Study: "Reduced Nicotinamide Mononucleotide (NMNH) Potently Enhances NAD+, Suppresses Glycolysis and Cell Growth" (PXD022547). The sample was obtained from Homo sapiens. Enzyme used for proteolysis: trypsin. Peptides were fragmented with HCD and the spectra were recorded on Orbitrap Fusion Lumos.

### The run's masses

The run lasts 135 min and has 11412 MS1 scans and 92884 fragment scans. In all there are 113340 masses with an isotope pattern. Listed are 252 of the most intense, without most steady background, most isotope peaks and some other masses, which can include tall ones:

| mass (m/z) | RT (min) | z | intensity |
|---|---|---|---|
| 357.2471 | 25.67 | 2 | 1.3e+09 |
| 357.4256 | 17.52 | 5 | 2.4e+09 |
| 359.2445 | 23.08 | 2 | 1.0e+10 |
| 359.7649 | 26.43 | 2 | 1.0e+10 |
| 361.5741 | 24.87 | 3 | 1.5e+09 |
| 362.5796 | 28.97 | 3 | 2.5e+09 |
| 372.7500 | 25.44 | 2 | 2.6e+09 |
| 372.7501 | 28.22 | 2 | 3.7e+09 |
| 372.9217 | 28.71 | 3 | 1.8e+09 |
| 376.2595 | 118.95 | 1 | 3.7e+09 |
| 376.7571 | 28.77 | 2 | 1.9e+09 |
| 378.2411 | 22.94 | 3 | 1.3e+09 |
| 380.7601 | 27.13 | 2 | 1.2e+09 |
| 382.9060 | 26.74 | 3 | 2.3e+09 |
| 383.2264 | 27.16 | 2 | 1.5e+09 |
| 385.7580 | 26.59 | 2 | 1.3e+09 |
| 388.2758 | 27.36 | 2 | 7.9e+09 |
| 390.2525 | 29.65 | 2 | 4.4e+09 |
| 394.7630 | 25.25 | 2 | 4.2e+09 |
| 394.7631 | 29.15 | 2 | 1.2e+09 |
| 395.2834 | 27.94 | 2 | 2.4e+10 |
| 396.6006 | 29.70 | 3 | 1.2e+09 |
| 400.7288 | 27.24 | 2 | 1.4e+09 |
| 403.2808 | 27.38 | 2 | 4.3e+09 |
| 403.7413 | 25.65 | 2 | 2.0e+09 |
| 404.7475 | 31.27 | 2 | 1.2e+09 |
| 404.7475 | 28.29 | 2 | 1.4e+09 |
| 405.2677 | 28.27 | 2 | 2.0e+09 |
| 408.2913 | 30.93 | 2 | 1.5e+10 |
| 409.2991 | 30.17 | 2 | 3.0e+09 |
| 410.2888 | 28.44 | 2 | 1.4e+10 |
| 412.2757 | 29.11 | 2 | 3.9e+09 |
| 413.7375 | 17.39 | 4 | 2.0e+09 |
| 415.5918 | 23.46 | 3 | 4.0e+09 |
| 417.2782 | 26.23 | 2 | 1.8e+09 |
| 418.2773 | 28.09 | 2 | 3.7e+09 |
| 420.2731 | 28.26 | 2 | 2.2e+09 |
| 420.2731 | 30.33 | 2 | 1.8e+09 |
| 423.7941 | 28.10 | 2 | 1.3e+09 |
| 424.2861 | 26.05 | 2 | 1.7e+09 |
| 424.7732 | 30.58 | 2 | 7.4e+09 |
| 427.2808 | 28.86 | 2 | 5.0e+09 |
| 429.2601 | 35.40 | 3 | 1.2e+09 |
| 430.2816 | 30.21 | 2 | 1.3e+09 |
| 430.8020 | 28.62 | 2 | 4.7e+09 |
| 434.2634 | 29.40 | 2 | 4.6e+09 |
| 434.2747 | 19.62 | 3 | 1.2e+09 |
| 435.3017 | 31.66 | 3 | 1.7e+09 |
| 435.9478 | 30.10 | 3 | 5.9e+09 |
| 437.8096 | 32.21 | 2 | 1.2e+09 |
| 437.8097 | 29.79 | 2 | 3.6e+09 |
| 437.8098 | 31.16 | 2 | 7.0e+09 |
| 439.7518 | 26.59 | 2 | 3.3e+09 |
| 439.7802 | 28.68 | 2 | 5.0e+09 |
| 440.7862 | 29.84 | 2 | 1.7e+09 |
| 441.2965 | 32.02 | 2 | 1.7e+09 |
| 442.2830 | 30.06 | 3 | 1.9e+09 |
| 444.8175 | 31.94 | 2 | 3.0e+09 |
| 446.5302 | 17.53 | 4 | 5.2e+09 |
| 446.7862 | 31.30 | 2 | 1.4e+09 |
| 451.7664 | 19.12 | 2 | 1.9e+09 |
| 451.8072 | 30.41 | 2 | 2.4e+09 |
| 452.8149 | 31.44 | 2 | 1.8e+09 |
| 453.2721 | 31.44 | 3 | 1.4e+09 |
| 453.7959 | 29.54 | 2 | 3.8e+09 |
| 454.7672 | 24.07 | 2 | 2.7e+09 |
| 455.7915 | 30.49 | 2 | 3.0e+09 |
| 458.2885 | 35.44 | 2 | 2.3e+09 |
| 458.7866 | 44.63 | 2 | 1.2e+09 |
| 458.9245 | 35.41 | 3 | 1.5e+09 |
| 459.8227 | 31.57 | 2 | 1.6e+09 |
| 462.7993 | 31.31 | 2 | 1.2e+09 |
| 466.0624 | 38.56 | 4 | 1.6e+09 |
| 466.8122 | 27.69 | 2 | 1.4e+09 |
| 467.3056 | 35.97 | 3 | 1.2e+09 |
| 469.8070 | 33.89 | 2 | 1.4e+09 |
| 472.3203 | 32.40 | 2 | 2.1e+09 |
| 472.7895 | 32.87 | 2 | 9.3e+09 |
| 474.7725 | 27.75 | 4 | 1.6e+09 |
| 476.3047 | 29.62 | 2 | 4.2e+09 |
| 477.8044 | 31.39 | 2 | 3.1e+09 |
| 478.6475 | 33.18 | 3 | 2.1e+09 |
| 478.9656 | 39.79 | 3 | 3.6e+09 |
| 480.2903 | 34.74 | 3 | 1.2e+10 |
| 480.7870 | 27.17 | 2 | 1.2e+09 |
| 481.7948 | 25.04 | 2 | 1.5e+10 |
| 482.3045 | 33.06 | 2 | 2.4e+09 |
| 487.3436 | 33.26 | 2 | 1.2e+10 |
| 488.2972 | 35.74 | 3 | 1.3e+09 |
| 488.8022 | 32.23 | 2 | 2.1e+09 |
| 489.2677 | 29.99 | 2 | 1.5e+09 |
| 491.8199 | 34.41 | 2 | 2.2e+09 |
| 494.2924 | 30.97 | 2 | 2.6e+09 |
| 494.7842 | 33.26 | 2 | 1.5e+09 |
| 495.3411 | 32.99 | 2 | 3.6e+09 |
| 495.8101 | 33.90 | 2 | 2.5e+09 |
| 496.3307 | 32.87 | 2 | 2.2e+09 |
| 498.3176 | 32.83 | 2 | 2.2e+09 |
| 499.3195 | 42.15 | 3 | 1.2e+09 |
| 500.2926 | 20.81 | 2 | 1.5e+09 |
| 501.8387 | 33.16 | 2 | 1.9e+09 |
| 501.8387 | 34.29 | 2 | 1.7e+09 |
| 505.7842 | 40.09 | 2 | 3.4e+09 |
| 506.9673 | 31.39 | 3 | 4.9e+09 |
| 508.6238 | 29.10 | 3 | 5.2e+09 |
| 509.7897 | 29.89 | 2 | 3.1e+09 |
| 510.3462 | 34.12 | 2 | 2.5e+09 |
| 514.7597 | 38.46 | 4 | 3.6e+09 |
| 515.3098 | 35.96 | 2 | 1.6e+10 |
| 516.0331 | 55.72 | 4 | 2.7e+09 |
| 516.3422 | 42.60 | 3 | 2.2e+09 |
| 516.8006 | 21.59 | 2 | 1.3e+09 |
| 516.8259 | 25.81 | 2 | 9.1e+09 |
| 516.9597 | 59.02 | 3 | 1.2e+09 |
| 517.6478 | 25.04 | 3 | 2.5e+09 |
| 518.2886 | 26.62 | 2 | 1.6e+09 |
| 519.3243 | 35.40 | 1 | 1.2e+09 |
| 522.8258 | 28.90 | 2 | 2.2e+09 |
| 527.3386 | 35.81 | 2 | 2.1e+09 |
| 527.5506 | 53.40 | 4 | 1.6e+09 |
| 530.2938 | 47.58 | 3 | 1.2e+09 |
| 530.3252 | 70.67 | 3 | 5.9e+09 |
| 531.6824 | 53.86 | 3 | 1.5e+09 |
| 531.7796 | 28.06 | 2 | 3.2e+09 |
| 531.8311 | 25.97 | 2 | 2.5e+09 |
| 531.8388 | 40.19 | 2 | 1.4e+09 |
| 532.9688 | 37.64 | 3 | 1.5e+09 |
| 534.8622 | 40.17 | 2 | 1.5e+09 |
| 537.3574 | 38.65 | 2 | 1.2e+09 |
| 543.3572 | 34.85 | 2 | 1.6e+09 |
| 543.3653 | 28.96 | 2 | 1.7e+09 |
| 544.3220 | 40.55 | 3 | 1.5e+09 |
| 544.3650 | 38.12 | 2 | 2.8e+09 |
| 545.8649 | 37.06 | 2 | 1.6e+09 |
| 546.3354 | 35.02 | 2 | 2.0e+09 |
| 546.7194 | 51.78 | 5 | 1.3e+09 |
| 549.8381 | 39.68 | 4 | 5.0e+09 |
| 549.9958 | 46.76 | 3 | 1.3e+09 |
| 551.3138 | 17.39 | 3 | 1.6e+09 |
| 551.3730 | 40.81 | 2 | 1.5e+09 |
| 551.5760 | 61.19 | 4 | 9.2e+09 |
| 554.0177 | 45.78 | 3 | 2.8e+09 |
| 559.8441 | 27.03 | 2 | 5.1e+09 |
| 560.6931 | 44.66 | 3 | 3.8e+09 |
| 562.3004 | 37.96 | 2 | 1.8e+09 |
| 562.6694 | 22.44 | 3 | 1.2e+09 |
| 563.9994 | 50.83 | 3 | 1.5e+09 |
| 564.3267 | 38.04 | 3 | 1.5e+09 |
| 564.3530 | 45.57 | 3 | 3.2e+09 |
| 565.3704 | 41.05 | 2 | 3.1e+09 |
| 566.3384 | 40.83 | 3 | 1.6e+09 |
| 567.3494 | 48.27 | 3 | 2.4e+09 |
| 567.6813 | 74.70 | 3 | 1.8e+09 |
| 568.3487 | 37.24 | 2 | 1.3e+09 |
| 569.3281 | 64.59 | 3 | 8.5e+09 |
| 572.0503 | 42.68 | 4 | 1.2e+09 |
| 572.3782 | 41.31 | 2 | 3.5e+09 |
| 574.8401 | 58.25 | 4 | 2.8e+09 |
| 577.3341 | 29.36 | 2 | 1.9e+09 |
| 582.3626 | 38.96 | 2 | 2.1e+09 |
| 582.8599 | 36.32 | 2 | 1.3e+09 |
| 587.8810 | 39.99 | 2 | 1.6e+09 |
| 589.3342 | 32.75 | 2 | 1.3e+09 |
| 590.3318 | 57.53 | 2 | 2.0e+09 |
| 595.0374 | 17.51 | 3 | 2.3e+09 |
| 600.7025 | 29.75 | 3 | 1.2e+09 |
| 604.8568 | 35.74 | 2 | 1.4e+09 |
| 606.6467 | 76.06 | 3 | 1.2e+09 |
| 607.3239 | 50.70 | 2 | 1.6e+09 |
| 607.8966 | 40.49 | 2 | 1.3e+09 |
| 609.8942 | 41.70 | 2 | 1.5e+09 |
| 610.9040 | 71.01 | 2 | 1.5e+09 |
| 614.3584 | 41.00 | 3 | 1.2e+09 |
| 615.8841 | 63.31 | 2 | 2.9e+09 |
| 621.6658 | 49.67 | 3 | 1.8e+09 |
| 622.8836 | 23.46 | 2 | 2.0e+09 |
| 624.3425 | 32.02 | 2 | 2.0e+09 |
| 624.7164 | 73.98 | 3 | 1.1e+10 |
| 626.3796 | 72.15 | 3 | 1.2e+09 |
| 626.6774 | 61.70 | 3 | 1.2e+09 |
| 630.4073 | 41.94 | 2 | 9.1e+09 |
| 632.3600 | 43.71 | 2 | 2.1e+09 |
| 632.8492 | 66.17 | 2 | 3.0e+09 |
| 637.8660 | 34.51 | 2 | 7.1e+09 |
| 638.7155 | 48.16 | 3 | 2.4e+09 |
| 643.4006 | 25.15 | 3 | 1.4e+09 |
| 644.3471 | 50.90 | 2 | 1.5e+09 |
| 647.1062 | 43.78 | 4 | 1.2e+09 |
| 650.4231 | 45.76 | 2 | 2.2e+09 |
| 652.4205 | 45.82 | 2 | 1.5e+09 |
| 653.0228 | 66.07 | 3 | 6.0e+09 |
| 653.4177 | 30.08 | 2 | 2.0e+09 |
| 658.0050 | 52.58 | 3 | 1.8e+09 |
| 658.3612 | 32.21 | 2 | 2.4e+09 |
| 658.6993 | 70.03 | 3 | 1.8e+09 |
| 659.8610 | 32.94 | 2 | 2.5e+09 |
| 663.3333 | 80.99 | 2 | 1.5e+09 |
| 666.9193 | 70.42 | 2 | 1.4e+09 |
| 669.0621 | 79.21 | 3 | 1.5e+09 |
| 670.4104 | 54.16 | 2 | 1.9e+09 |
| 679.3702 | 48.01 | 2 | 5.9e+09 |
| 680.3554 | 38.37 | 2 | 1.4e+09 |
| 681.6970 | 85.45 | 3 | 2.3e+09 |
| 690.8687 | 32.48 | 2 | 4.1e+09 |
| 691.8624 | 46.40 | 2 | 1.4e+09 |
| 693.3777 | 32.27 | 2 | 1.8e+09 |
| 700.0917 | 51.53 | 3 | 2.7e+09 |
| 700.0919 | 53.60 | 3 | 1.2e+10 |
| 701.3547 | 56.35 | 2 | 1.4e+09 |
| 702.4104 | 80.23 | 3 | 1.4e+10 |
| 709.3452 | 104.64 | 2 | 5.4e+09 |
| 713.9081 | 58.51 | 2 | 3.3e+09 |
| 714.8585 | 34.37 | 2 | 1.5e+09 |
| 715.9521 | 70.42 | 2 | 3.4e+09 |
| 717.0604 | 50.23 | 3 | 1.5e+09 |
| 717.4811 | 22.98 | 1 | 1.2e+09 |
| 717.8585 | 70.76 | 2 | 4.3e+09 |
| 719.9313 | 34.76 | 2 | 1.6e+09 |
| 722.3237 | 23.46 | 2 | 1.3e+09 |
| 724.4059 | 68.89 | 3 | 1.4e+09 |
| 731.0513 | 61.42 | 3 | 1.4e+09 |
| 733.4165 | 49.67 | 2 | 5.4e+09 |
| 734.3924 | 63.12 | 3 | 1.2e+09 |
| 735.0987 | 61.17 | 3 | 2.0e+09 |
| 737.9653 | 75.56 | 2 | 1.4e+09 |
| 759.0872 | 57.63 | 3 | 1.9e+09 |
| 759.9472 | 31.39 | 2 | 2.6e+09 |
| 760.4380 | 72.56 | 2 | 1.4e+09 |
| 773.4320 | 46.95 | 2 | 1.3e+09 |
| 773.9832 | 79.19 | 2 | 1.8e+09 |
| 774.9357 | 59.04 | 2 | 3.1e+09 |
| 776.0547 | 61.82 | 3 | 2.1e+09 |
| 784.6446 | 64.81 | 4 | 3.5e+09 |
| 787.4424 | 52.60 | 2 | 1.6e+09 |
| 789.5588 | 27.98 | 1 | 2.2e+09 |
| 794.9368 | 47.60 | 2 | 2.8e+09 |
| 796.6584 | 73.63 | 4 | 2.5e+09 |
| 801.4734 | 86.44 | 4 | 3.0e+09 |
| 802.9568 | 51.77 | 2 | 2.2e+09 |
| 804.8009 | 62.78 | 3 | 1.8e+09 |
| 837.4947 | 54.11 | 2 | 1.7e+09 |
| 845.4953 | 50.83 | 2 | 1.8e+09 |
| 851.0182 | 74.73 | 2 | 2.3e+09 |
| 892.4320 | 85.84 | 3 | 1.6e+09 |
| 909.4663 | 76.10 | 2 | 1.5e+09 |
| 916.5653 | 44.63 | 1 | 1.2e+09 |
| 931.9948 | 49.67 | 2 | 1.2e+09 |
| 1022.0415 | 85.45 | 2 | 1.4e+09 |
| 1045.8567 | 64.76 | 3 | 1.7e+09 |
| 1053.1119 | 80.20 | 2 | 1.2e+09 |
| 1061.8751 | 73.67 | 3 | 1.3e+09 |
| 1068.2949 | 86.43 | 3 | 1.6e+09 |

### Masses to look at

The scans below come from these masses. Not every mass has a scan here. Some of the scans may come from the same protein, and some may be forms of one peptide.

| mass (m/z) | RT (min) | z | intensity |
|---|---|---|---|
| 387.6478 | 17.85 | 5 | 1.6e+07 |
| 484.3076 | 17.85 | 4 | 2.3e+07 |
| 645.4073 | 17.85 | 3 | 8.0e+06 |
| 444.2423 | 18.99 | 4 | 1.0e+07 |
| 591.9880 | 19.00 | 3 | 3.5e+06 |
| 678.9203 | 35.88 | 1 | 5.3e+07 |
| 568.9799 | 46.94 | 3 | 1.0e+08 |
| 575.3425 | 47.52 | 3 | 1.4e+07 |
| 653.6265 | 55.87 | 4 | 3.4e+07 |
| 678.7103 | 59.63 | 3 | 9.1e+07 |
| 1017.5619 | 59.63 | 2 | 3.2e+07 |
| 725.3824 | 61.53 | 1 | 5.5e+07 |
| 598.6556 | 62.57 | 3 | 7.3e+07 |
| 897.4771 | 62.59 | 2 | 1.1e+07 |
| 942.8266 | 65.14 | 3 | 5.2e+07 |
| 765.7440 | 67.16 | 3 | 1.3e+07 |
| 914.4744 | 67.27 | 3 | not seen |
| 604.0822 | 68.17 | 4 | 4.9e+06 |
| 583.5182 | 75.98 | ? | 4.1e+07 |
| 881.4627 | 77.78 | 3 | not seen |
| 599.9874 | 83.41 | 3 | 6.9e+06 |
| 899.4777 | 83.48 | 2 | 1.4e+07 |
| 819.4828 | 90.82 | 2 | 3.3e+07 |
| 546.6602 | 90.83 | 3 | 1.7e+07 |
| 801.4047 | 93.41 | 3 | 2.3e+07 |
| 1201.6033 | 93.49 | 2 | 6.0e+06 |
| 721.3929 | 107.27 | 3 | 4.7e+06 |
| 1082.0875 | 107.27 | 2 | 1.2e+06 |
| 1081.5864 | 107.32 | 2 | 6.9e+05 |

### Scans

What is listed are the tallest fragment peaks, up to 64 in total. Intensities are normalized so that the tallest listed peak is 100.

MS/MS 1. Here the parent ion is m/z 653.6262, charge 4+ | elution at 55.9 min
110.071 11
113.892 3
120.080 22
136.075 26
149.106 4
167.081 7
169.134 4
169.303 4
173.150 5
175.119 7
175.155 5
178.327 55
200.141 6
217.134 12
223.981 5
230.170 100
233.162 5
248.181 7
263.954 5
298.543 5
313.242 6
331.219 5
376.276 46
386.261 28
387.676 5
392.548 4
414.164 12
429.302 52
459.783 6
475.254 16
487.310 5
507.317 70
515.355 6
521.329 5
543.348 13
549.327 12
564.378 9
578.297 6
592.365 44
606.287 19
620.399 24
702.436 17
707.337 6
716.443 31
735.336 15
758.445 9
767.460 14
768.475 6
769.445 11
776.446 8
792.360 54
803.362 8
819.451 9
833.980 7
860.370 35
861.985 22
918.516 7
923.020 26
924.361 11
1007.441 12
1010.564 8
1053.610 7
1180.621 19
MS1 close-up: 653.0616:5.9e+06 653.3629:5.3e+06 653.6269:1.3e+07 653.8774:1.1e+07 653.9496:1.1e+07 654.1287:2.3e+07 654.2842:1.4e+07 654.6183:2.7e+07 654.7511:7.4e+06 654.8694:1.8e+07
Fragment matches: y1 376.276, y2 507.317, y3 620.399, y4 767.460, y9 1180.621, y10++ 769.445, y12++ 861.985, y13++ 918.516, y15++ 1010.564, b2 429.302, b3 592.365, b5 776.446, b9++ 716.443, b14++ 923.020, b5-H2O 758.445, a3 564.378, int PGGSD 414.164, int K[TMT6plex]Y 521.329, int GQK[TMT6plex] 543.348, F immonium 120.080, Y immonium 136.075, tag ion 230.170
Candidate peptides:
1. AK[TMT6plex]YPSLGQK[TMT6plex]PGGSDFLMK[TMT6plex] (prob. 99%)

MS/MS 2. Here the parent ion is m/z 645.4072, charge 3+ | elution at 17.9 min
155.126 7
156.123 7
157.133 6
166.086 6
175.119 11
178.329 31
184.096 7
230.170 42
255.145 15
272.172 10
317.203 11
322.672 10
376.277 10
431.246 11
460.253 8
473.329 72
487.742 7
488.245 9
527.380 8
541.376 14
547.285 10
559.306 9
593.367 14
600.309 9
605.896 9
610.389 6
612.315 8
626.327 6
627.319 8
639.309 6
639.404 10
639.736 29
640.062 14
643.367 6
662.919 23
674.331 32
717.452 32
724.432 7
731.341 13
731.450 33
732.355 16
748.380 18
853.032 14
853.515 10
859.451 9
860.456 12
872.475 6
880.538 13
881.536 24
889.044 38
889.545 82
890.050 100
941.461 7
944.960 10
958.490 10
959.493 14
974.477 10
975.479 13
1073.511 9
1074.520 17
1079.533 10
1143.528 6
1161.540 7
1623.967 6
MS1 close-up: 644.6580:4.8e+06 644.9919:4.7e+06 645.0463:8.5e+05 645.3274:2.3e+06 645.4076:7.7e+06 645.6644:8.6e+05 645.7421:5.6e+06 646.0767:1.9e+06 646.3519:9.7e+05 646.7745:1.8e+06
Fragment matches: y1 376.277, y2 473.329, y3 610.389, y4 724.432, b3++ 541.376, b4++ 605.896, b5++ 662.919, b6++ 731.450, y3-NH3 593.367, p-H2O+++ 639.404, p-NH3+++ 639.736, tag ion 230.170
Candidate peptides:
1. [TMT6plex]-K[TMT6plex]K[TMT6plex]HENHPK[TMT6plex] (prob. 99%)

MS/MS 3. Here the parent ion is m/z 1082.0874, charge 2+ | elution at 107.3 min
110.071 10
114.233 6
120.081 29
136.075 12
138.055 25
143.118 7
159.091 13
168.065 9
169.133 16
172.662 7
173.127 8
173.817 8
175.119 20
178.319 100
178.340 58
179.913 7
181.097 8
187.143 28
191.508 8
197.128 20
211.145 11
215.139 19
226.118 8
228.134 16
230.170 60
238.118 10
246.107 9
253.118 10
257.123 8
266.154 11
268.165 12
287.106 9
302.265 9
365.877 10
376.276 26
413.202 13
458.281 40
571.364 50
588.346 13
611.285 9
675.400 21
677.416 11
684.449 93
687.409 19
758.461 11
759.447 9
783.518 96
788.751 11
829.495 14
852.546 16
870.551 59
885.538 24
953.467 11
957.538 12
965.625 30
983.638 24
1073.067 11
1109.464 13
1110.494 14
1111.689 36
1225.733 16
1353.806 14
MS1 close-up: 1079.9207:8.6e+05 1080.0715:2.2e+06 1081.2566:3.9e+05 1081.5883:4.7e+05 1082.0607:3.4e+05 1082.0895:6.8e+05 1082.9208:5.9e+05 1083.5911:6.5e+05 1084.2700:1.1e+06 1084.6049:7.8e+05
Fragment matches: y2 253.118, b2 458.281, b3 571.364, b4 684.449, b5 783.518, b6 870.551, b7 983.638, b8 1111.689, b9 1225.733, b10 1353.806, b6-H2O 852.546, b7-H2O 965.625, p-NH3++ 1073.067, int TGS 246.107, F immonium 120.081, tag ion 230.170
Candidate peptides:
1. [TMT6plex]-IDLLVSLQNQGNNLTGSF selected as M+1 (prob. 99%)

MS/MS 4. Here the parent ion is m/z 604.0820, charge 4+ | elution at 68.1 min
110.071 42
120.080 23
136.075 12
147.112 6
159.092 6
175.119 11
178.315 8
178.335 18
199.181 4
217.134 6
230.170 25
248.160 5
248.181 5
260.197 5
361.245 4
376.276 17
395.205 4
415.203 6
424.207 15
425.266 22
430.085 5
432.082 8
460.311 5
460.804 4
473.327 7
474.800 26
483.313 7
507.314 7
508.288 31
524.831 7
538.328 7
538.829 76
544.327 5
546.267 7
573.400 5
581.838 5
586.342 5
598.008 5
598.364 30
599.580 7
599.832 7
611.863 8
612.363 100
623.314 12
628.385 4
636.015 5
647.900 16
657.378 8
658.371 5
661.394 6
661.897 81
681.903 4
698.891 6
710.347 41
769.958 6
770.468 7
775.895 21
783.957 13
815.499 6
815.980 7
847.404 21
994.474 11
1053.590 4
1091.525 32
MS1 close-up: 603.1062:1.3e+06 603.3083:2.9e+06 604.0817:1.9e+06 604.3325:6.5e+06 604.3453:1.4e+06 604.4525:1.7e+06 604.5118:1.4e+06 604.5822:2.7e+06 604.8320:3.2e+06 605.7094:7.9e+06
Fragment matches: y1 175.119, y3 395.205, y4 508.288, y5 623.314, y6 710.347, y7 847.404, y7++ 424.207, y8 994.474, y9 1091.525, y9++ 546.267, b3++ 425.266, b4++ 474.800, b5++ 538.829, b6++ 612.363, b7++ 661.897, b9++ 783.957, b12+++ 636.015, y7-H2O++ 415.203, p-H2O++++ 599.580, H immonium 110.071, F immonium 120.080, Y immonium 136.075, tag ion 230.170, p-H2O++++ isotope 599.832
Candidate peptides:
1. [TMT6plex]-DFK[TMT6plex]VQFVPFHSDLGYR (prob. 99%)

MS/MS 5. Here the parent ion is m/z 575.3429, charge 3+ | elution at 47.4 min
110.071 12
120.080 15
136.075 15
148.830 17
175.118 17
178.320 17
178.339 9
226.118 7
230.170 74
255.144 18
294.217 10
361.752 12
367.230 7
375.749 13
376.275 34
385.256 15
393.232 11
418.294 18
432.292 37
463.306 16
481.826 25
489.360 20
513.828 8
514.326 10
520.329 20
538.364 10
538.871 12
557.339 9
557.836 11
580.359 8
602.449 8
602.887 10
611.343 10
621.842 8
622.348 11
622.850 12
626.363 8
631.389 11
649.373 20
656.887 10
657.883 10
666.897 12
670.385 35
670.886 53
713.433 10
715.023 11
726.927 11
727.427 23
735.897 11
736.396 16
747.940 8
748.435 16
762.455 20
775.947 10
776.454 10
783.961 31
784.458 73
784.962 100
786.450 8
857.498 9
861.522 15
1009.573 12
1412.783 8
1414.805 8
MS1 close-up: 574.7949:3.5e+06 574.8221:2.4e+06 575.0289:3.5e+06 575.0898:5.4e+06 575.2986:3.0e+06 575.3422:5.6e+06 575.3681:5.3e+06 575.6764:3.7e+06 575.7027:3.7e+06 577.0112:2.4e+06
Fragment matches: y1 175.118, y3 385.256, y5 611.343, b1 393.232, b4++ 513.828, b5++ 557.339, b7++ 670.385, b8++ 726.927, y2-NH3 255.144, y9-NH3++ 657.883, Y immonium 136.075, tag ion 230.170, b4++ isotope 514.326, b5++ isotope 557.836, b7++ isotope 670.886
Candidate peptides:
1. [TMT6plex]-YIYK[TMT6plex]SPELPR (prob. 90%)

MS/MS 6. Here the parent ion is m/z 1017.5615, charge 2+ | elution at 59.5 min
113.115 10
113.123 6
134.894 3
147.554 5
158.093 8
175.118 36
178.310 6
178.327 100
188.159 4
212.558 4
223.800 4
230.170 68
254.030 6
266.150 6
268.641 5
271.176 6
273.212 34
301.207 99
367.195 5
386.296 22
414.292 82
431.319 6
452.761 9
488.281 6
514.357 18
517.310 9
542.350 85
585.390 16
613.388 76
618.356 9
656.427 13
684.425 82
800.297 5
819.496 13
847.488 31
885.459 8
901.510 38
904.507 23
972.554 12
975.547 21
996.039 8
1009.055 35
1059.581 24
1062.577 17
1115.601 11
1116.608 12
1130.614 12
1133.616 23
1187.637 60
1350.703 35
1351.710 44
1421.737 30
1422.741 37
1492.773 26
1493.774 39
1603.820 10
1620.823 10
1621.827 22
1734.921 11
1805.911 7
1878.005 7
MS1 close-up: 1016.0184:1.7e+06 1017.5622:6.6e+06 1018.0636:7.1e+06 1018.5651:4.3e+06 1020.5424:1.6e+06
Fragment matches: y1 175.118, y5 517.310, y6 618.356, y9 901.510, y10 972.554, y11 1059.581, y12 1130.614, y13 1187.637, y14 1350.703, y15 1421.737, y16 1492.773, y17 1620.823, b1 301.207, b2 414.292, b3 542.350, b4 613.388, b5 684.425, b6 847.488, b7 904.507, b8 975.547, b9 1062.577, b10 1133.616, y1-NH3 158.093, y2-NH3 271.176, y17-NH3 1603.820, b10-H2O 1115.601, a1 273.212, a2 386.296, a3 514.357, a4 585.390, a5 656.427, a6 819.496, p-NH3++ 1009.055, tag ion 230.170, b10-H2O isotope 1116.608, y14 isotope 1351.710, y15 isotope 1422.741, y16 isotope 1493.774
Candidate peptides:
1. [TMT6plex]-ALQAAYGASAPSVTSAALR (prob. 99%)

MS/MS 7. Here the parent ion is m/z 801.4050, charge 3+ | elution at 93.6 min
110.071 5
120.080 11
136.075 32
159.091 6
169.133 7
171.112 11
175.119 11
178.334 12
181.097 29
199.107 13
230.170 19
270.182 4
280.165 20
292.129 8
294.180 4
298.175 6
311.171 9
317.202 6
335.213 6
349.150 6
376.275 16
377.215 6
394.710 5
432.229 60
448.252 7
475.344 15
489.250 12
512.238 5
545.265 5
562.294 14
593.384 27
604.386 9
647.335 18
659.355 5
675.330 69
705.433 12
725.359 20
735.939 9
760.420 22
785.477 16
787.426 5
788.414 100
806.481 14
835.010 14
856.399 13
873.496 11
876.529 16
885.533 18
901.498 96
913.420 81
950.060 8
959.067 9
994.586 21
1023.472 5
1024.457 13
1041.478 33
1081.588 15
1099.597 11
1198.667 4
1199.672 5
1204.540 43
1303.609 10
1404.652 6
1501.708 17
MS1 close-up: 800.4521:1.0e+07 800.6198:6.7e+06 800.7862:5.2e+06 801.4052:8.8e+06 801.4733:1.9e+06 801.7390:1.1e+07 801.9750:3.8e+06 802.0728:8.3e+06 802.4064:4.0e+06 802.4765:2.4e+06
Fragment matches: y1 175.119, y3 377.215, y4 448.252, y5 562.294, y6 725.359, y7 856.399, y8 913.420, y9 1041.478, y10 1204.540, y11 1303.609, y12 1404.652, y13 1501.708, b1 317.202, b2 432.229, b3 489.250, b4 675.330, b5 788.414, b6 901.498, b8 1099.597, b9 1198.667, y5-NH3 545.265, y9-H2O 1023.472, y9-NH3 1024.457, y9-H2O++ 512.238, b8-H2O 1081.588, a4 647.335, a5 760.420, int PT-CO 171.112, int PT-H2O 181.097, int PT 199.107, int PTV-H2O 280.165, int YQ 292.129, int PTV 298.175, int YQG 349.150, Y immonium 136.075, W immonium 159.091, tag ion 230.170, b9 isotope 1199.672
Candidate peptides:
1. [TMT6plex]-SN[Deamidated]GWILPTVYQGMYNATTR (prob. 99%)

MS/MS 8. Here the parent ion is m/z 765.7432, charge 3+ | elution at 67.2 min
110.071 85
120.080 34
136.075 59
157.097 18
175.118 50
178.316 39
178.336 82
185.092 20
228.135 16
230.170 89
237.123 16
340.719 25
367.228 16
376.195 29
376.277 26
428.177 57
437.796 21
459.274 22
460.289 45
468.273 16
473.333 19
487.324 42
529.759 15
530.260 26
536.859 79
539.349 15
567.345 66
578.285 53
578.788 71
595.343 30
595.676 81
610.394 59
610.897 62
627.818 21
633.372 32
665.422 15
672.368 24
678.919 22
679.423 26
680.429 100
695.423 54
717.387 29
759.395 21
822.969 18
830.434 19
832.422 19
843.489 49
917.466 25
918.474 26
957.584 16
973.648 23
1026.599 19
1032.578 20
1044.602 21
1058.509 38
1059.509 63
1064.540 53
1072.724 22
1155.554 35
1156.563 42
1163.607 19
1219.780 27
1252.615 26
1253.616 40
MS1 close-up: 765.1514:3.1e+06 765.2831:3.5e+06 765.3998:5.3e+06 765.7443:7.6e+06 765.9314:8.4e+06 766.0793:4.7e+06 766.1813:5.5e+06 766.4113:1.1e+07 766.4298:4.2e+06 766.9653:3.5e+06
Fragment matches: y1 175.118, y3 376.195, y6 717.387, y7 832.422, y9 1058.509, y9++ 529.759, y10 1155.554, y10++ 578.285, y11 1252.615, b1 367.228, b2 468.273, b3 567.345, b4 680.429, b4++ 340.719, b5 843.489, a3 539.349, H immonium 110.071, Y immonium 136.075, tag ion 230.170, y10++ isotope 578.788, y10 isotope 1156.563
Candidate peptides:
1. [TMT6plex]-HTVLYISPPPEDLLDNSR (prob. 99%)
Likely interfering peptide: [TMT6plex]-K[TMT6plex]VTSVVFHPSQDLVFSASPDATIR, 4+, precursor 765.68. Ions: y4 460.289, y6 672.368, y7 759.395, y8 830.434, y9 917.466, b5 973.648, y10 1064.540, y11 1163.607, b7 1219.780

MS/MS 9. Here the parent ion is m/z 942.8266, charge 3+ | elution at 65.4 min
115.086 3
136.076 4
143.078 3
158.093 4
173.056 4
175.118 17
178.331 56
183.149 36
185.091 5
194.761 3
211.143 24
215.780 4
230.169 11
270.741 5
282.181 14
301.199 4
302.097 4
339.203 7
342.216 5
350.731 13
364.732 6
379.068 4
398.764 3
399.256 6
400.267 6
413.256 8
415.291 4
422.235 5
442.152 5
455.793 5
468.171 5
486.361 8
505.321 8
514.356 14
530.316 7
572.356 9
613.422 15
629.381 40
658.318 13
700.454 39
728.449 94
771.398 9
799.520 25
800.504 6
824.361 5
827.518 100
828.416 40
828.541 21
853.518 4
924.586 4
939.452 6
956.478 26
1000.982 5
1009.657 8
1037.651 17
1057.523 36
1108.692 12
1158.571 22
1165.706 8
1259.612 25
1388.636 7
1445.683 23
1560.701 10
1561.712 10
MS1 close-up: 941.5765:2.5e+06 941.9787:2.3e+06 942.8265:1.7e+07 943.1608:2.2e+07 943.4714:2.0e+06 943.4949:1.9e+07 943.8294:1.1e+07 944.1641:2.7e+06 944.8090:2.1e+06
Fragment matches: none made
Candidate peptides: no confident match

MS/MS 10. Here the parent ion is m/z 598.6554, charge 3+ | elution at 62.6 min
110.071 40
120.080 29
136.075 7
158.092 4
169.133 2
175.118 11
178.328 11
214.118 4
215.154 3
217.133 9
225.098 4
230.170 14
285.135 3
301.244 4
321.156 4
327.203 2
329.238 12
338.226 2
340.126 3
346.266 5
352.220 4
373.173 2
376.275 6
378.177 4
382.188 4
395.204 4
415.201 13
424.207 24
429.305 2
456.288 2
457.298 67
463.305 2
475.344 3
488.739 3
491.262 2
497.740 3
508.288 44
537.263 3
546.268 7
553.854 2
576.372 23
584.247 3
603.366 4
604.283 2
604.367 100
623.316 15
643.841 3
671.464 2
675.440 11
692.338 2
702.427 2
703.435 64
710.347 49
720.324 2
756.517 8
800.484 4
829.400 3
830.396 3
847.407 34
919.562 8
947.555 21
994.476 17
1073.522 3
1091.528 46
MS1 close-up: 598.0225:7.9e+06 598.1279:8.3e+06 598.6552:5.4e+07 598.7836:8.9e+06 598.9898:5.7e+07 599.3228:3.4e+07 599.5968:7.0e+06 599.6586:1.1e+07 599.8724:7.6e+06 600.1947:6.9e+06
Against scan 4, this peptide measures about 619.35 Da lighter. The peaks in common include that scan's y4, y5, y6, y7, y7++, y8, y9 and y9++.
Fragment matches: y1 175.118, y3 395.204, y4 508.288, y5 623.316, y6 710.347, y7 847.407, y7++ 424.207, y8 994.476, y8++ 497.740, y9 1091.528, y9++ 546.268, b1 329.238, b2 457.298, b3 604.367, b4 703.435, b5 800.484, b6 947.555, b9++ 643.841, y1-NH3 158.092, y2-NH3 321.156, y3-NH3 378.177, y4-NH3 491.262, y6-H2O 692.338, y7-H2O 829.400, y7-H2O++ 415.201, y8-H2O++ 488.739, y9-H2O 1073.522, y9-H2O++ 537.263, a1 301.244, a2 429.305, a3 576.372, a4 675.440, a6 919.562, int HS 225.098, int FH 285.135, int HSD 340.126, int SDLG 373.173, int PFH 382.188, int PFHSD 584.247, H immonium 110.071, F immonium 120.080, Y immonium 136.075, tag ion 230.170, y7-H2O isotope 830.396
Candidate peptides:
1. [TMT6plex]-VQFVPFHSDLGYR (prob. 99%)

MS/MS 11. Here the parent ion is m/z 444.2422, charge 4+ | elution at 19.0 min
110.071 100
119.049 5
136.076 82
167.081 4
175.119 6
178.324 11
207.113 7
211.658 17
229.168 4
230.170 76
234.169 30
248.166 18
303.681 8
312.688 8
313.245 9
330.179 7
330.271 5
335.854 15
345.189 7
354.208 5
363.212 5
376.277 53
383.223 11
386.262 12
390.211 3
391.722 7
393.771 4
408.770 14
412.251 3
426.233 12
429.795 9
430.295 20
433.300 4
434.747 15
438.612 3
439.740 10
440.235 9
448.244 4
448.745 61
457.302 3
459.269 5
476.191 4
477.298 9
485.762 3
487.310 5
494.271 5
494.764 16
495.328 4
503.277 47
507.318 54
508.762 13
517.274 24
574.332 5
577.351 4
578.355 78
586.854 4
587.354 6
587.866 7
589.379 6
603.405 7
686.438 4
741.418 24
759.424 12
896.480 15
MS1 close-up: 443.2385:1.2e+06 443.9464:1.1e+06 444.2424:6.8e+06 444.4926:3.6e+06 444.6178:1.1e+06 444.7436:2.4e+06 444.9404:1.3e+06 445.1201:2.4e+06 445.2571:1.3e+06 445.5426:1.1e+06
Fragment matches: y1 376.277, y2 507.318, y3 578.355, y4 741.418, y5++ 439.740, b2 495.328, b2++ 248.166, b3++ 312.688, b4++ 363.212, b5++ 391.722, b6 896.480, b6++ 448.745, b7++ 517.274, b7+++ 345.189, b3-H2O++ 303.681, b4-H2O++ 354.208, b6-NH3++ 440.235, b7-NH3++ 508.762, int K[TMT6plex]E 487.310, H immonium 110.071, Y immonium 136.076, tag ion 230.170
Candidate peptides:
1. HK[TMT6plex]ETGNHYAMK[TMT6plex] (prob. 99%)

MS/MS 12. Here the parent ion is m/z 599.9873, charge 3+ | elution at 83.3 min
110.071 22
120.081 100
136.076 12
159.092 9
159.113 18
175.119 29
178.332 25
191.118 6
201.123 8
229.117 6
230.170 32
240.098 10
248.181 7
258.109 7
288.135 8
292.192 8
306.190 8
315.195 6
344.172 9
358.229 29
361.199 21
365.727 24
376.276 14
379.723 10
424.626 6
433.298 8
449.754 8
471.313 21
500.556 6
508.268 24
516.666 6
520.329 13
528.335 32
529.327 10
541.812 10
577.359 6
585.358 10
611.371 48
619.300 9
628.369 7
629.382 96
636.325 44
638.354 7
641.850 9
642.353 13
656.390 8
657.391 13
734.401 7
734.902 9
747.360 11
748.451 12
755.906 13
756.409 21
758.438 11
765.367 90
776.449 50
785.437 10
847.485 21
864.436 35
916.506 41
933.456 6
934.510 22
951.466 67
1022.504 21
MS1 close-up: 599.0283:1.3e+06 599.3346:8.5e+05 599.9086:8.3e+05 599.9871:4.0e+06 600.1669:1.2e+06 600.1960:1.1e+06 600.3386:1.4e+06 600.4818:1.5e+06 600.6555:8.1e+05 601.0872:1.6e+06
Fragment matches: y1 175.119, y2 361.199, y3 508.268, y4 636.325, y5 765.367, y6 864.436, y7 951.466, y8 1022.504, b1 358.229, b2 471.313, b3 528.335, b4 629.382, b5 776.449, b6 847.485, b7 934.510, y2-NH3 344.172, y4-NH3 619.300, y5-H2O 747.360, y7-H2O 933.456, b4-H2O 611.371, b5-H2O 758.438, b7-H2O 916.506, a5 748.451, int VE-CO 201.123, int VE 229.117, int EQ-H2O 240.098, int EQ 258.109, F immonium 120.081, W immonium 159.092, tag ion 230.170
Candidate peptides:
1. [TMT6plex]-QIGTFASVEQFWR (prob. 99%)

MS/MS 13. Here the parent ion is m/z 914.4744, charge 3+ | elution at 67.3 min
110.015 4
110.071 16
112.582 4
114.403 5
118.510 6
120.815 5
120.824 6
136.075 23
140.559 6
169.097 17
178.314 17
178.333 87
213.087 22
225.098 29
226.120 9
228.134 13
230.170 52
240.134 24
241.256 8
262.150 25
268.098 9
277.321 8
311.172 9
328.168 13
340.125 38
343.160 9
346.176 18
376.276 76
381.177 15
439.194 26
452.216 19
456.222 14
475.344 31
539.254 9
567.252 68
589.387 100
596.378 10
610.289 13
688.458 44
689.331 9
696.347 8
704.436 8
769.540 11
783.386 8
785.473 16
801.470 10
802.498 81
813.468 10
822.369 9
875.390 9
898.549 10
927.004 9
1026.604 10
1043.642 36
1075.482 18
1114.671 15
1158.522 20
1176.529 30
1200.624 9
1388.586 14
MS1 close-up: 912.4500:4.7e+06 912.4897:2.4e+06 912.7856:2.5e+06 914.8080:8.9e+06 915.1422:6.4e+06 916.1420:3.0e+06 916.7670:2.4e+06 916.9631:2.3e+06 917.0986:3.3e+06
Fragment matches: y1 376.276, y2 475.344, y3 589.387, y4 688.458, y5 802.498, y8 1043.642, y9 1114.671, b2 225.098, b3 340.125, b4 439.194, b5 567.252, b9 1075.482, b10 1176.529, y5-NH3 785.473, y6-NH3 898.549, b10-H2O 1158.522, a5 539.254, int PA 169.097, int PD 213.087, int QP 226.120, int VQ 228.134, int PAA 240.134, int PAAA 311.172, int PFT-H2O 328.168, int DVQ 343.160, int PFT 346.176, int PDPA 381.177, int PDPAA 452.216, int PFTYT 610.289, H immonium 110.071, Y immonium 136.075, tag ion 230.170
Candidate peptides:
1. SHDVQPFTYTPDPAAAGALNVNVK[TMT6plex] (prob. 99%)

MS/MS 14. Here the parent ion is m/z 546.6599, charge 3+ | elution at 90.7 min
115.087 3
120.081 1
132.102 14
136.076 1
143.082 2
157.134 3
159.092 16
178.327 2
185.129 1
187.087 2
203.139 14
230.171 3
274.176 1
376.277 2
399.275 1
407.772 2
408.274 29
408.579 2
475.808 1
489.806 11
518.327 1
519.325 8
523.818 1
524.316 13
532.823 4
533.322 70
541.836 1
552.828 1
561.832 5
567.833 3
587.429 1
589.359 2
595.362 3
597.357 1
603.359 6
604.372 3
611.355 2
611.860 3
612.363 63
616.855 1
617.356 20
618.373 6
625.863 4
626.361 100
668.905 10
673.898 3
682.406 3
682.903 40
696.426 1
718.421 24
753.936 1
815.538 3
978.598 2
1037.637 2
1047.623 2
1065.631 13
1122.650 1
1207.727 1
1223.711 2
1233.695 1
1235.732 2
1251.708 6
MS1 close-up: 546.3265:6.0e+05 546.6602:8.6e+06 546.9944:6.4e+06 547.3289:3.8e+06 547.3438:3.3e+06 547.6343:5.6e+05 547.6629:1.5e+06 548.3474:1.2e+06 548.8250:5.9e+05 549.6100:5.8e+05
Fragment matches: y1 132.102, y2 203.139, y3 274.176, b1 587.429, b3 815.538, b3++ 408.274, b4 978.598, b4++ 489.806, b5 1065.631, b5++ 533.322, b6 1251.708, b6++ 626.361, b7++ 682.903, b8++ 718.421, b9++ 753.936, y2-H2O 185.129, b5-H2O 1047.623, b5-H2O++ 524.316, b6-H2O 1233.695, b6-H2O++ 617.356, b7-H2O++ 673.898, a5 1037.637, a6 1223.711, int AA-CO 115.087, int AA 143.082, Y immonium 136.076, W immonium 159.092, tag ion 230.171
Candidate peptides:
1. [TMT6plex]-K[TMT6plex]IDYSWIAAL (prob. 99%)

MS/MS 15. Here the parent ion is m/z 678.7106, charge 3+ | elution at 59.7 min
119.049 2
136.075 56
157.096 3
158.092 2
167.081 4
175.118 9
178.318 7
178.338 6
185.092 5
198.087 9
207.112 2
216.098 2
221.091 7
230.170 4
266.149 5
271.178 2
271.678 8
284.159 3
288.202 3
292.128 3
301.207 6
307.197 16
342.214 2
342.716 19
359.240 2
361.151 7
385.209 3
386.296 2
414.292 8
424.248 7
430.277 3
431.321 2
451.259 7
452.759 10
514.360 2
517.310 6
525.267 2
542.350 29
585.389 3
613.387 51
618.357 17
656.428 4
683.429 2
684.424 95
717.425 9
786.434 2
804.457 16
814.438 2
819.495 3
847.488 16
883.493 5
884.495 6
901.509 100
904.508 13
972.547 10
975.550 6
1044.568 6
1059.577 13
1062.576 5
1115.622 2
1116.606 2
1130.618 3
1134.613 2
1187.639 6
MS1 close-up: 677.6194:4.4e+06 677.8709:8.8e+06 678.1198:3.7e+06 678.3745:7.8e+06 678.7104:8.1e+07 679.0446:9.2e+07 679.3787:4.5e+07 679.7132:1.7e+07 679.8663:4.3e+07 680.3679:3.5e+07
The same neutral mass as scan 6, at another charge and at about the same time. Recurring here: that scan's y1, y5, y6, y9, y10, y11, y12 and y13.
Fragment matches: y1 175.118, y2 288.202, y3 359.240, y4 430.277, y5 517.310, y6 618.357, y7 717.425, y8 804.457, y9 901.509, y9++ 451.259, y10 972.547, y11 1059.577, y12 1130.618, y13 1187.639, b1 301.207, b2 414.292, b3 542.350, b4 613.387, b5 684.424, b6 847.488, b7 904.508, b8 975.550, b9 1062.576, y1-NH3 158.092, y2-NH3 271.178, y3-NH3 342.214, y9-H2O 883.493, b9-H2O 1044.568, a2 386.296, a3 514.360, a4 585.389, a5 656.428, a6 819.495, int PS-CO 157.096, int PS-H2O 167.081, int PS 185.092, int GAS-H2O 198.087, int GAS 216.098, int YG 221.091, int PSV-H2O 266.149, int PSV 284.159, int AYG 292.128, int PSVT 385.209, Y immonium 136.075, tag ion 230.170
Candidate peptides:
1. [TMT6plex]-ALQAAYGASAPSVTSAALR (prob. 99%)

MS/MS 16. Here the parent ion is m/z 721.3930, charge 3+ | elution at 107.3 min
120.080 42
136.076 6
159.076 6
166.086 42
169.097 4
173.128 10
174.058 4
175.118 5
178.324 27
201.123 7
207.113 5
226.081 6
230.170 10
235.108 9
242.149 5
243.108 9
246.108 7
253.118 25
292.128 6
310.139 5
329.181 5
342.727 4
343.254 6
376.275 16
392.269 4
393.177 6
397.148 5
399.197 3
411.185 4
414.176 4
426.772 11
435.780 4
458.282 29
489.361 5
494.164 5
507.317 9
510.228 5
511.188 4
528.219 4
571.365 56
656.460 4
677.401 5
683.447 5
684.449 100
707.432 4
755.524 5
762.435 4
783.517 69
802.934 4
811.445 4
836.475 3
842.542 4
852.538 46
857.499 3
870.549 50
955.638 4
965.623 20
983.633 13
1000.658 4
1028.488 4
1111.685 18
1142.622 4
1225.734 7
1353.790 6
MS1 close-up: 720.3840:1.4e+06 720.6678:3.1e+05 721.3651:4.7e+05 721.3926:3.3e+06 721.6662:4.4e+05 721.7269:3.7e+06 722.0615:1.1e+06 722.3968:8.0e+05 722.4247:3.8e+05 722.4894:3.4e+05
Fragment matches: y1 166.086, y2 253.118, y3 310.139, y4 411.185, b1 343.254, b2 458.282, b3 571.365, b4 684.449, b5 783.517, b6 870.549, b7 983.633, b8 1111.685, b9 1225.734, b10 1353.790, y2-H2O 235.108, y3-H2O 292.128, y4-H2O 393.177, b6-H2O 852.538, b7-H2O 965.623, a5 755.524, a7 955.638, int TG 159.076, int SL-CO 173.128, int SL 201.123, int LQ 242.149, int QN 243.108, int TGS 246.108, int SLQ 329.181, int GNNL 399.197, int NQGN 414.176, F immonium 120.080, tag ion 230.170
Candidate peptides:
1. [TMT6plex]-IDLLVSLQNQGNNLTGSF (prob. 99%)

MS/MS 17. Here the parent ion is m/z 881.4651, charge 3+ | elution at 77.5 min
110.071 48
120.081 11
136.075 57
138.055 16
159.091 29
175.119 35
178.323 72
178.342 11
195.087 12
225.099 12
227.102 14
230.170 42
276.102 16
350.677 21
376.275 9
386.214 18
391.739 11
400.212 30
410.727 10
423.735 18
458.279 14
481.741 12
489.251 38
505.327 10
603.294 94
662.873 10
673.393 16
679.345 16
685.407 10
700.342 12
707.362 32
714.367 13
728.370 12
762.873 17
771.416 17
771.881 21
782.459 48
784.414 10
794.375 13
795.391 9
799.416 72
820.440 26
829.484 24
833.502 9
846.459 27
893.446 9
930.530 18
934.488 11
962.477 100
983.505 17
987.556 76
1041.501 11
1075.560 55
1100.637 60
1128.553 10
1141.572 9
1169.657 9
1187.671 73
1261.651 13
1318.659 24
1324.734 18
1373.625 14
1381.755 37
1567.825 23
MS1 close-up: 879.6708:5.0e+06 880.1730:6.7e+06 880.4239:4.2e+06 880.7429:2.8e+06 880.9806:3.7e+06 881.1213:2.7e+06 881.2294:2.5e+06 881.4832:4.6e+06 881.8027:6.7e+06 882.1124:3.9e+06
Fragment matches: y1 175.119, y6 673.393, y8 829.484, y9 930.530, y10 987.556, y11 1100.637, y12 1187.671, y13 1324.734, y13++ 662.873, y14 1381.755, y15 1567.825, y15++ 784.414, b3 489.251, b4 603.294, b5 700.342, b6 799.416, b7 962.477, b8 1075.560, b9 1261.651, b10 1318.659, b11++ 728.370, b12++ 771.881, b20++ 1128.553, y12-H2O 1169.657, b12-H2O++ 762.873, a6 771.416, int GH 195.087, int HS 225.099, H immonium 110.071, Y immonium 136.075, W immonium 159.091, tag ion 230.170
Candidate peptides:
1. [TMT6plex]-SGDNPVYIWGHSLGTGVATNLVR (prob. 99%)

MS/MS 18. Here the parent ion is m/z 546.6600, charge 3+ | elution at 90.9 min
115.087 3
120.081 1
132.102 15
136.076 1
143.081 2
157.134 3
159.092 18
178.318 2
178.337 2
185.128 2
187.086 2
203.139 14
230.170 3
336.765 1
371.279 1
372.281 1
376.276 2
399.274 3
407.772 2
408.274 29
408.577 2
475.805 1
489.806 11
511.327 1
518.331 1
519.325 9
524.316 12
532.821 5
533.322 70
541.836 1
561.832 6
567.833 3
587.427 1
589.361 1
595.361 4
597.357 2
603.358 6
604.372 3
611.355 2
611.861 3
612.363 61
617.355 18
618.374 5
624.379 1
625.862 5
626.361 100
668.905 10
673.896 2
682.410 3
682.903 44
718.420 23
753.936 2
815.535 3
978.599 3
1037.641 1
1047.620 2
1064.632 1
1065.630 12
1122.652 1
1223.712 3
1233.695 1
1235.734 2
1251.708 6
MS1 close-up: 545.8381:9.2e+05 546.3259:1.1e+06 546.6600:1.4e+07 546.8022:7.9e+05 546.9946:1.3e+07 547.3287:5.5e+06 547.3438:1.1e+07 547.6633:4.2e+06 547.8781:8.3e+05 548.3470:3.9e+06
Same precursor as scan 14 and at about the same time. Shared peaks include scan 14's b5++, b6, b6++, b7++, b8++, b9++, y1 and y2.
Fragment matches: y1 132.102, y2 203.139, b1 587.427, b3 815.535, b3++ 408.274, b4 978.599, b4++ 489.806, b5 1065.630, b5++ 533.322, b6 1251.708, b6++ 626.361, b7++ 682.903, b8++ 718.420, b9++ 753.936, y2-H2O 185.128, b5-H2O 1047.620, b5-H2O++ 524.316, b6-H2O 1233.695, b6-H2O++ 617.355, b7-H2O++ 673.896, a5 1037.641, a6 1223.712, int AA-CO 115.087, int AA 143.081, Y immonium 136.076, W immonium 159.092, tag ion 230.170
Candidate peptides:
1. [TMT6plex]-K[TMT6plex]IDYSWIAAL (prob. 99%)

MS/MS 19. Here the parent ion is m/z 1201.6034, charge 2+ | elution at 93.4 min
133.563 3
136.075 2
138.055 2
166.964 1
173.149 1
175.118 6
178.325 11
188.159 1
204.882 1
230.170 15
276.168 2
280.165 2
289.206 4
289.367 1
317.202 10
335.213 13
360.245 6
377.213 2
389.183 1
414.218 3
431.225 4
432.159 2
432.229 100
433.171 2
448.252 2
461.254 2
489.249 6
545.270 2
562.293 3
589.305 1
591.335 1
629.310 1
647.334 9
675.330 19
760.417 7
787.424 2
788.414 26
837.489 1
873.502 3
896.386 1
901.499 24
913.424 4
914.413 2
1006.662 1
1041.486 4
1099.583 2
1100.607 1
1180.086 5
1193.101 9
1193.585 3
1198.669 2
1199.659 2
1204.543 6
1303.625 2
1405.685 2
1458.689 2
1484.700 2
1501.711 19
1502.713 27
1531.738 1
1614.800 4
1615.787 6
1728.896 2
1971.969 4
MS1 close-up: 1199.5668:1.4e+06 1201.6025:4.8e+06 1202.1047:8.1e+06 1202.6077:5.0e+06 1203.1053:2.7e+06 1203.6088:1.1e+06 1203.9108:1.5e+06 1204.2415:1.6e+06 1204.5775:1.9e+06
The same neutral mass as scan 7, at another charge and at about the same time. The peaks in common include scan 7's y3, y4, y5, y8, y9, y10, y11 and y13.
Fragment matches: y1 175.118, y2 276.168, y3 377.213, y4 448.252, y5 562.293, y8 913.424, y9 1041.486, y10 1204.543, y11 1303.625, y13 1501.711, y14 1614.800, b1 317.202, b2 432.229, b3 489.249, b4 675.330, b5 788.414, b6 901.499, b8 1099.583, b9 1198.669, y4-NH3 431.225, y5-NH3 545.270, y8-NH3 896.386, y13-NH3 1484.700, b2-H2O 414.218, a1 289.206, a3 461.254, a4 647.334, a5 760.417, a6 873.502, p-NH3++ 1193.101, Y immonium 136.075, tag ion 230.170, y13 isotope 1502.713
Candidate peptides:
1. [TMT6plex]-SN[Deamidated]GWILPTVYQGMYNATTR (prob. 99%)

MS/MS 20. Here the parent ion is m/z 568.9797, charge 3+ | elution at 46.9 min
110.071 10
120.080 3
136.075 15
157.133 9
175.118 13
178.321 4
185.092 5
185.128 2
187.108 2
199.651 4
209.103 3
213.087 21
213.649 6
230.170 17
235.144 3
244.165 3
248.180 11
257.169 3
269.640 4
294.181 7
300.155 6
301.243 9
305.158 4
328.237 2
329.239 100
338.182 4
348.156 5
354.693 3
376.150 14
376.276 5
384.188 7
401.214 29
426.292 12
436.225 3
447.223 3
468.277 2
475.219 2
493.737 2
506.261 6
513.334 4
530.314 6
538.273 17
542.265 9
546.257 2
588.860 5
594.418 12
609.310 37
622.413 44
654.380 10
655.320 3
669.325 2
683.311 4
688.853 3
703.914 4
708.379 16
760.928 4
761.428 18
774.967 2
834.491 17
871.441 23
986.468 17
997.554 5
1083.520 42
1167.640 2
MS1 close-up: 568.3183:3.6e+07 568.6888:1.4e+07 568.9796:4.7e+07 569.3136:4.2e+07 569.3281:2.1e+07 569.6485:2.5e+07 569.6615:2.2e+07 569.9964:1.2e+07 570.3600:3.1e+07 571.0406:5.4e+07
Fragment matches: y1 175.118, y3 401.214, y4 538.273, y4++ 269.640, y5 609.310, y5++ 305.158, y6 708.379, y6++ 354.693, y7 871.441, y7++ 436.225, y8 986.468, y8++ 493.737, y9 1083.520, y9++ 542.265, y12++ 688.853, b1 329.239, b2 426.292, b4 622.413, b6 834.491, b7 997.554, y3-NH3 384.188, a1 301.243, a4 594.418, int PD-CO 185.092, int AH 209.103, int PD 213.087, int PPV 294.181, int PDY 376.150, int VPDY 475.219, int PPVPD 506.261, int PDYVA 546.257, int PPVPDY 669.325, int PDYVAH 683.311, H immonium 110.071, Y immonium 136.075, tag ion 230.170
Candidate peptides:
1. [TMT6plex]-VPPVPDYVAHPER (prob. 99%)

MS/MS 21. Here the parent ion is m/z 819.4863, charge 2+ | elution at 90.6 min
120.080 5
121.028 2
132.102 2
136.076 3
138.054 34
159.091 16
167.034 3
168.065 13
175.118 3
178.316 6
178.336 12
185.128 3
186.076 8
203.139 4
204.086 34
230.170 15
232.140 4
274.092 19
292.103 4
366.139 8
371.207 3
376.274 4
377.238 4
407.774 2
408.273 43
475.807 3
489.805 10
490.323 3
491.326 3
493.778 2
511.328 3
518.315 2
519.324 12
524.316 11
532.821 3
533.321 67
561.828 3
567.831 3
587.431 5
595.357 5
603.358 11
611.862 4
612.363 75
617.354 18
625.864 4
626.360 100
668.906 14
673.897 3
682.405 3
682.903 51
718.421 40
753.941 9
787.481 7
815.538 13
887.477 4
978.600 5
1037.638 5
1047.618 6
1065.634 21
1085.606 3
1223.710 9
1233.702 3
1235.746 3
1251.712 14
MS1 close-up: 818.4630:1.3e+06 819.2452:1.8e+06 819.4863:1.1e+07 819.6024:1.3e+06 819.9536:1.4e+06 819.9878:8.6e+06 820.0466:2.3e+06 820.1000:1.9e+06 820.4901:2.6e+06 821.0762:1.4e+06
The same neutral mass as scan 18, at another charge and at about the same time. The peaks in common include that scan's b5++, b6, b6++, b7++, b8++, b9++, y1 and y2.
Fragment matches: y1 132.102, y2 203.139, b1 587.431, b3 815.538, b4 978.600, b5 1065.634, b5++ 533.321, b6 1251.712, b6++ 626.360, b7++ 682.903, b8++ 718.421, b9++ 753.941, y2-H2O 185.128, b5-H2O 1047.618, b5-H2O++ 524.316, b6-H2O 1233.702, b6-H2O++ 617.354, b7-H2O++ 673.897, a5 1037.638, a6 1223.710, int WIA 371.207, Y immonium 136.076, W immonium 159.091, tag ion 230.170
Candidate peptides:
1. [TMT6plex]-K[TMT6plex]IDYSWIAAL (prob. 99%)

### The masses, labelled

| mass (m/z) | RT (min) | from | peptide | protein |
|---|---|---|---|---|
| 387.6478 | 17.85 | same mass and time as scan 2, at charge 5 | [TMT6plex]-K[TMT6plex]K[TMT6plex]HENHPK[TMT6plex] | NUCB2 |
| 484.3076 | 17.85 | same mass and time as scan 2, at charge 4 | [TMT6plex]-K[TMT6plex]K[TMT6plex]HENHPK[TMT6plex] | NUCB2 |
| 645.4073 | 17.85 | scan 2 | [TMT6plex]-K[TMT6plex]K[TMT6plex]HENHPK[TMT6plex] | NUCB2 |
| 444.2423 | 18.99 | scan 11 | HK[TMT6plex]ETGNHYAMK[TMT6plex] | PRKACA |
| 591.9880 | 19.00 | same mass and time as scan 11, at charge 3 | HK[TMT6plex]ETGNHYAMK[TMT6plex] | PRKACA |
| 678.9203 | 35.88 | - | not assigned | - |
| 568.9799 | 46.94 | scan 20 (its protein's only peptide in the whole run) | [TMT6plex]-VPPVPDYVAHPER | TSSC4 (rests on one peptide) |
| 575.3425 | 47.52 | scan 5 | [TMT6plex]-YIYK[TMT6plex]SPELPR | ABHD12 |
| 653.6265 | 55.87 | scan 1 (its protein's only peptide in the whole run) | AK[TMT6plex]YPSLGQK[TMT6plex]PGGSDFLMK[TMT6plex] | ENSA (rests on one peptide) |
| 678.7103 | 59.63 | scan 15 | [TMT6plex]-ALQAAYGASAPSVTSAALR | AKR7A2 |
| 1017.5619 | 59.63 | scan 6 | [TMT6plex]-ALQAAYGASAPSVTSAALR | AKR7A2 |
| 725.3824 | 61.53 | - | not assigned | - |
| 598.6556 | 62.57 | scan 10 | [TMT6plex]-VQFVPFHSDLGYR | ABHD12 |
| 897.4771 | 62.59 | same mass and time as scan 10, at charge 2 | [TMT6plex]-VQFVPFHSDLGYR | ABHD12 |
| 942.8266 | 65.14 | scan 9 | not assigned | - |
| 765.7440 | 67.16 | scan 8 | [TMT6plex]-HTVLYISPPPEDLLDNSR | NFAT5 |
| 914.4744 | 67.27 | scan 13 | SHDVQPFTYTPDPAAAGALNVNVK[TMT6plex] | NFAT5 |
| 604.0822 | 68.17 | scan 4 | [TMT6plex]-DFK[TMT6plex]VQFVPFHSDLGYR | ABHD12 |
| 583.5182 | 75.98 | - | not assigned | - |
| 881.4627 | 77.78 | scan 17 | [TMT6plex]-SGDNPVYIWGHSLGTGVATNLVR | ABHD12 |
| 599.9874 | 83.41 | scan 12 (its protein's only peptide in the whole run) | [TMT6plex]-QIGTFASVEQFWR | EIF4E2 (rests on one peptide) |
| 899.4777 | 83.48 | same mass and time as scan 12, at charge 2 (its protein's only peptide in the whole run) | [TMT6plex]-QIGTFASVEQFWR | EIF4E2 (rests on one peptide) |
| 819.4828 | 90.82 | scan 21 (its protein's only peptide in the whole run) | [TMT6plex]-K[TMT6plex]IDYSWIAAL | WDR75 (rests on one peptide) |
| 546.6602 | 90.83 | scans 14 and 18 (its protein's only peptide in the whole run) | [TMT6plex]-K[TMT6plex]IDYSWIAAL | WDR75 (rests on one peptide) |
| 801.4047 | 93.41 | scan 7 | [TMT6plex]-SN[Deamidated]GWILPTVYQGMYNATTR | AKR7A2 |
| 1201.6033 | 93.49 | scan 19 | [TMT6plex]-SN[Deamidated]GWILPTVYQGMYNATTR | AKR7A2 |
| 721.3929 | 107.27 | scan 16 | [TMT6plex]-IDLLVSLQNQGNNLTGSF | NFAT5 |
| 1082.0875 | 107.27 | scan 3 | [TMT6plex]-IDLLVSLQNQGNNLTGSF selected as M+1 | NFAT5 |
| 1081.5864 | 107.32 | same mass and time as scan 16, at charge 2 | [TMT6plex]-IDLLVSLQNQGNNLTGSF | NFAT5 |

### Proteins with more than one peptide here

- Scans 3, 8, 13 and 16: 3 peptides of Nuclear factor of activated T-cells 5 (NFAT5, O94916). These scans cover residues 139-156, 533-556 and 1514-1531 of its 1531 residues.
- Scans 4, 5, 10 and 17: 4 peptides of Lysophosphatidylserine lipase ABHD12 (ABHD12, Q8N2K0). These scans cover residues 235-257, 356-371 and 374-383 of its 398 residues.
- Scans 6, 7, 15 and 19: 2 peptides of Aflatoxin B1 aldehyde reductase member 2 (AKR7A2, O43488). These scans cover residues 187-205 and 279-297 of its 359 residues.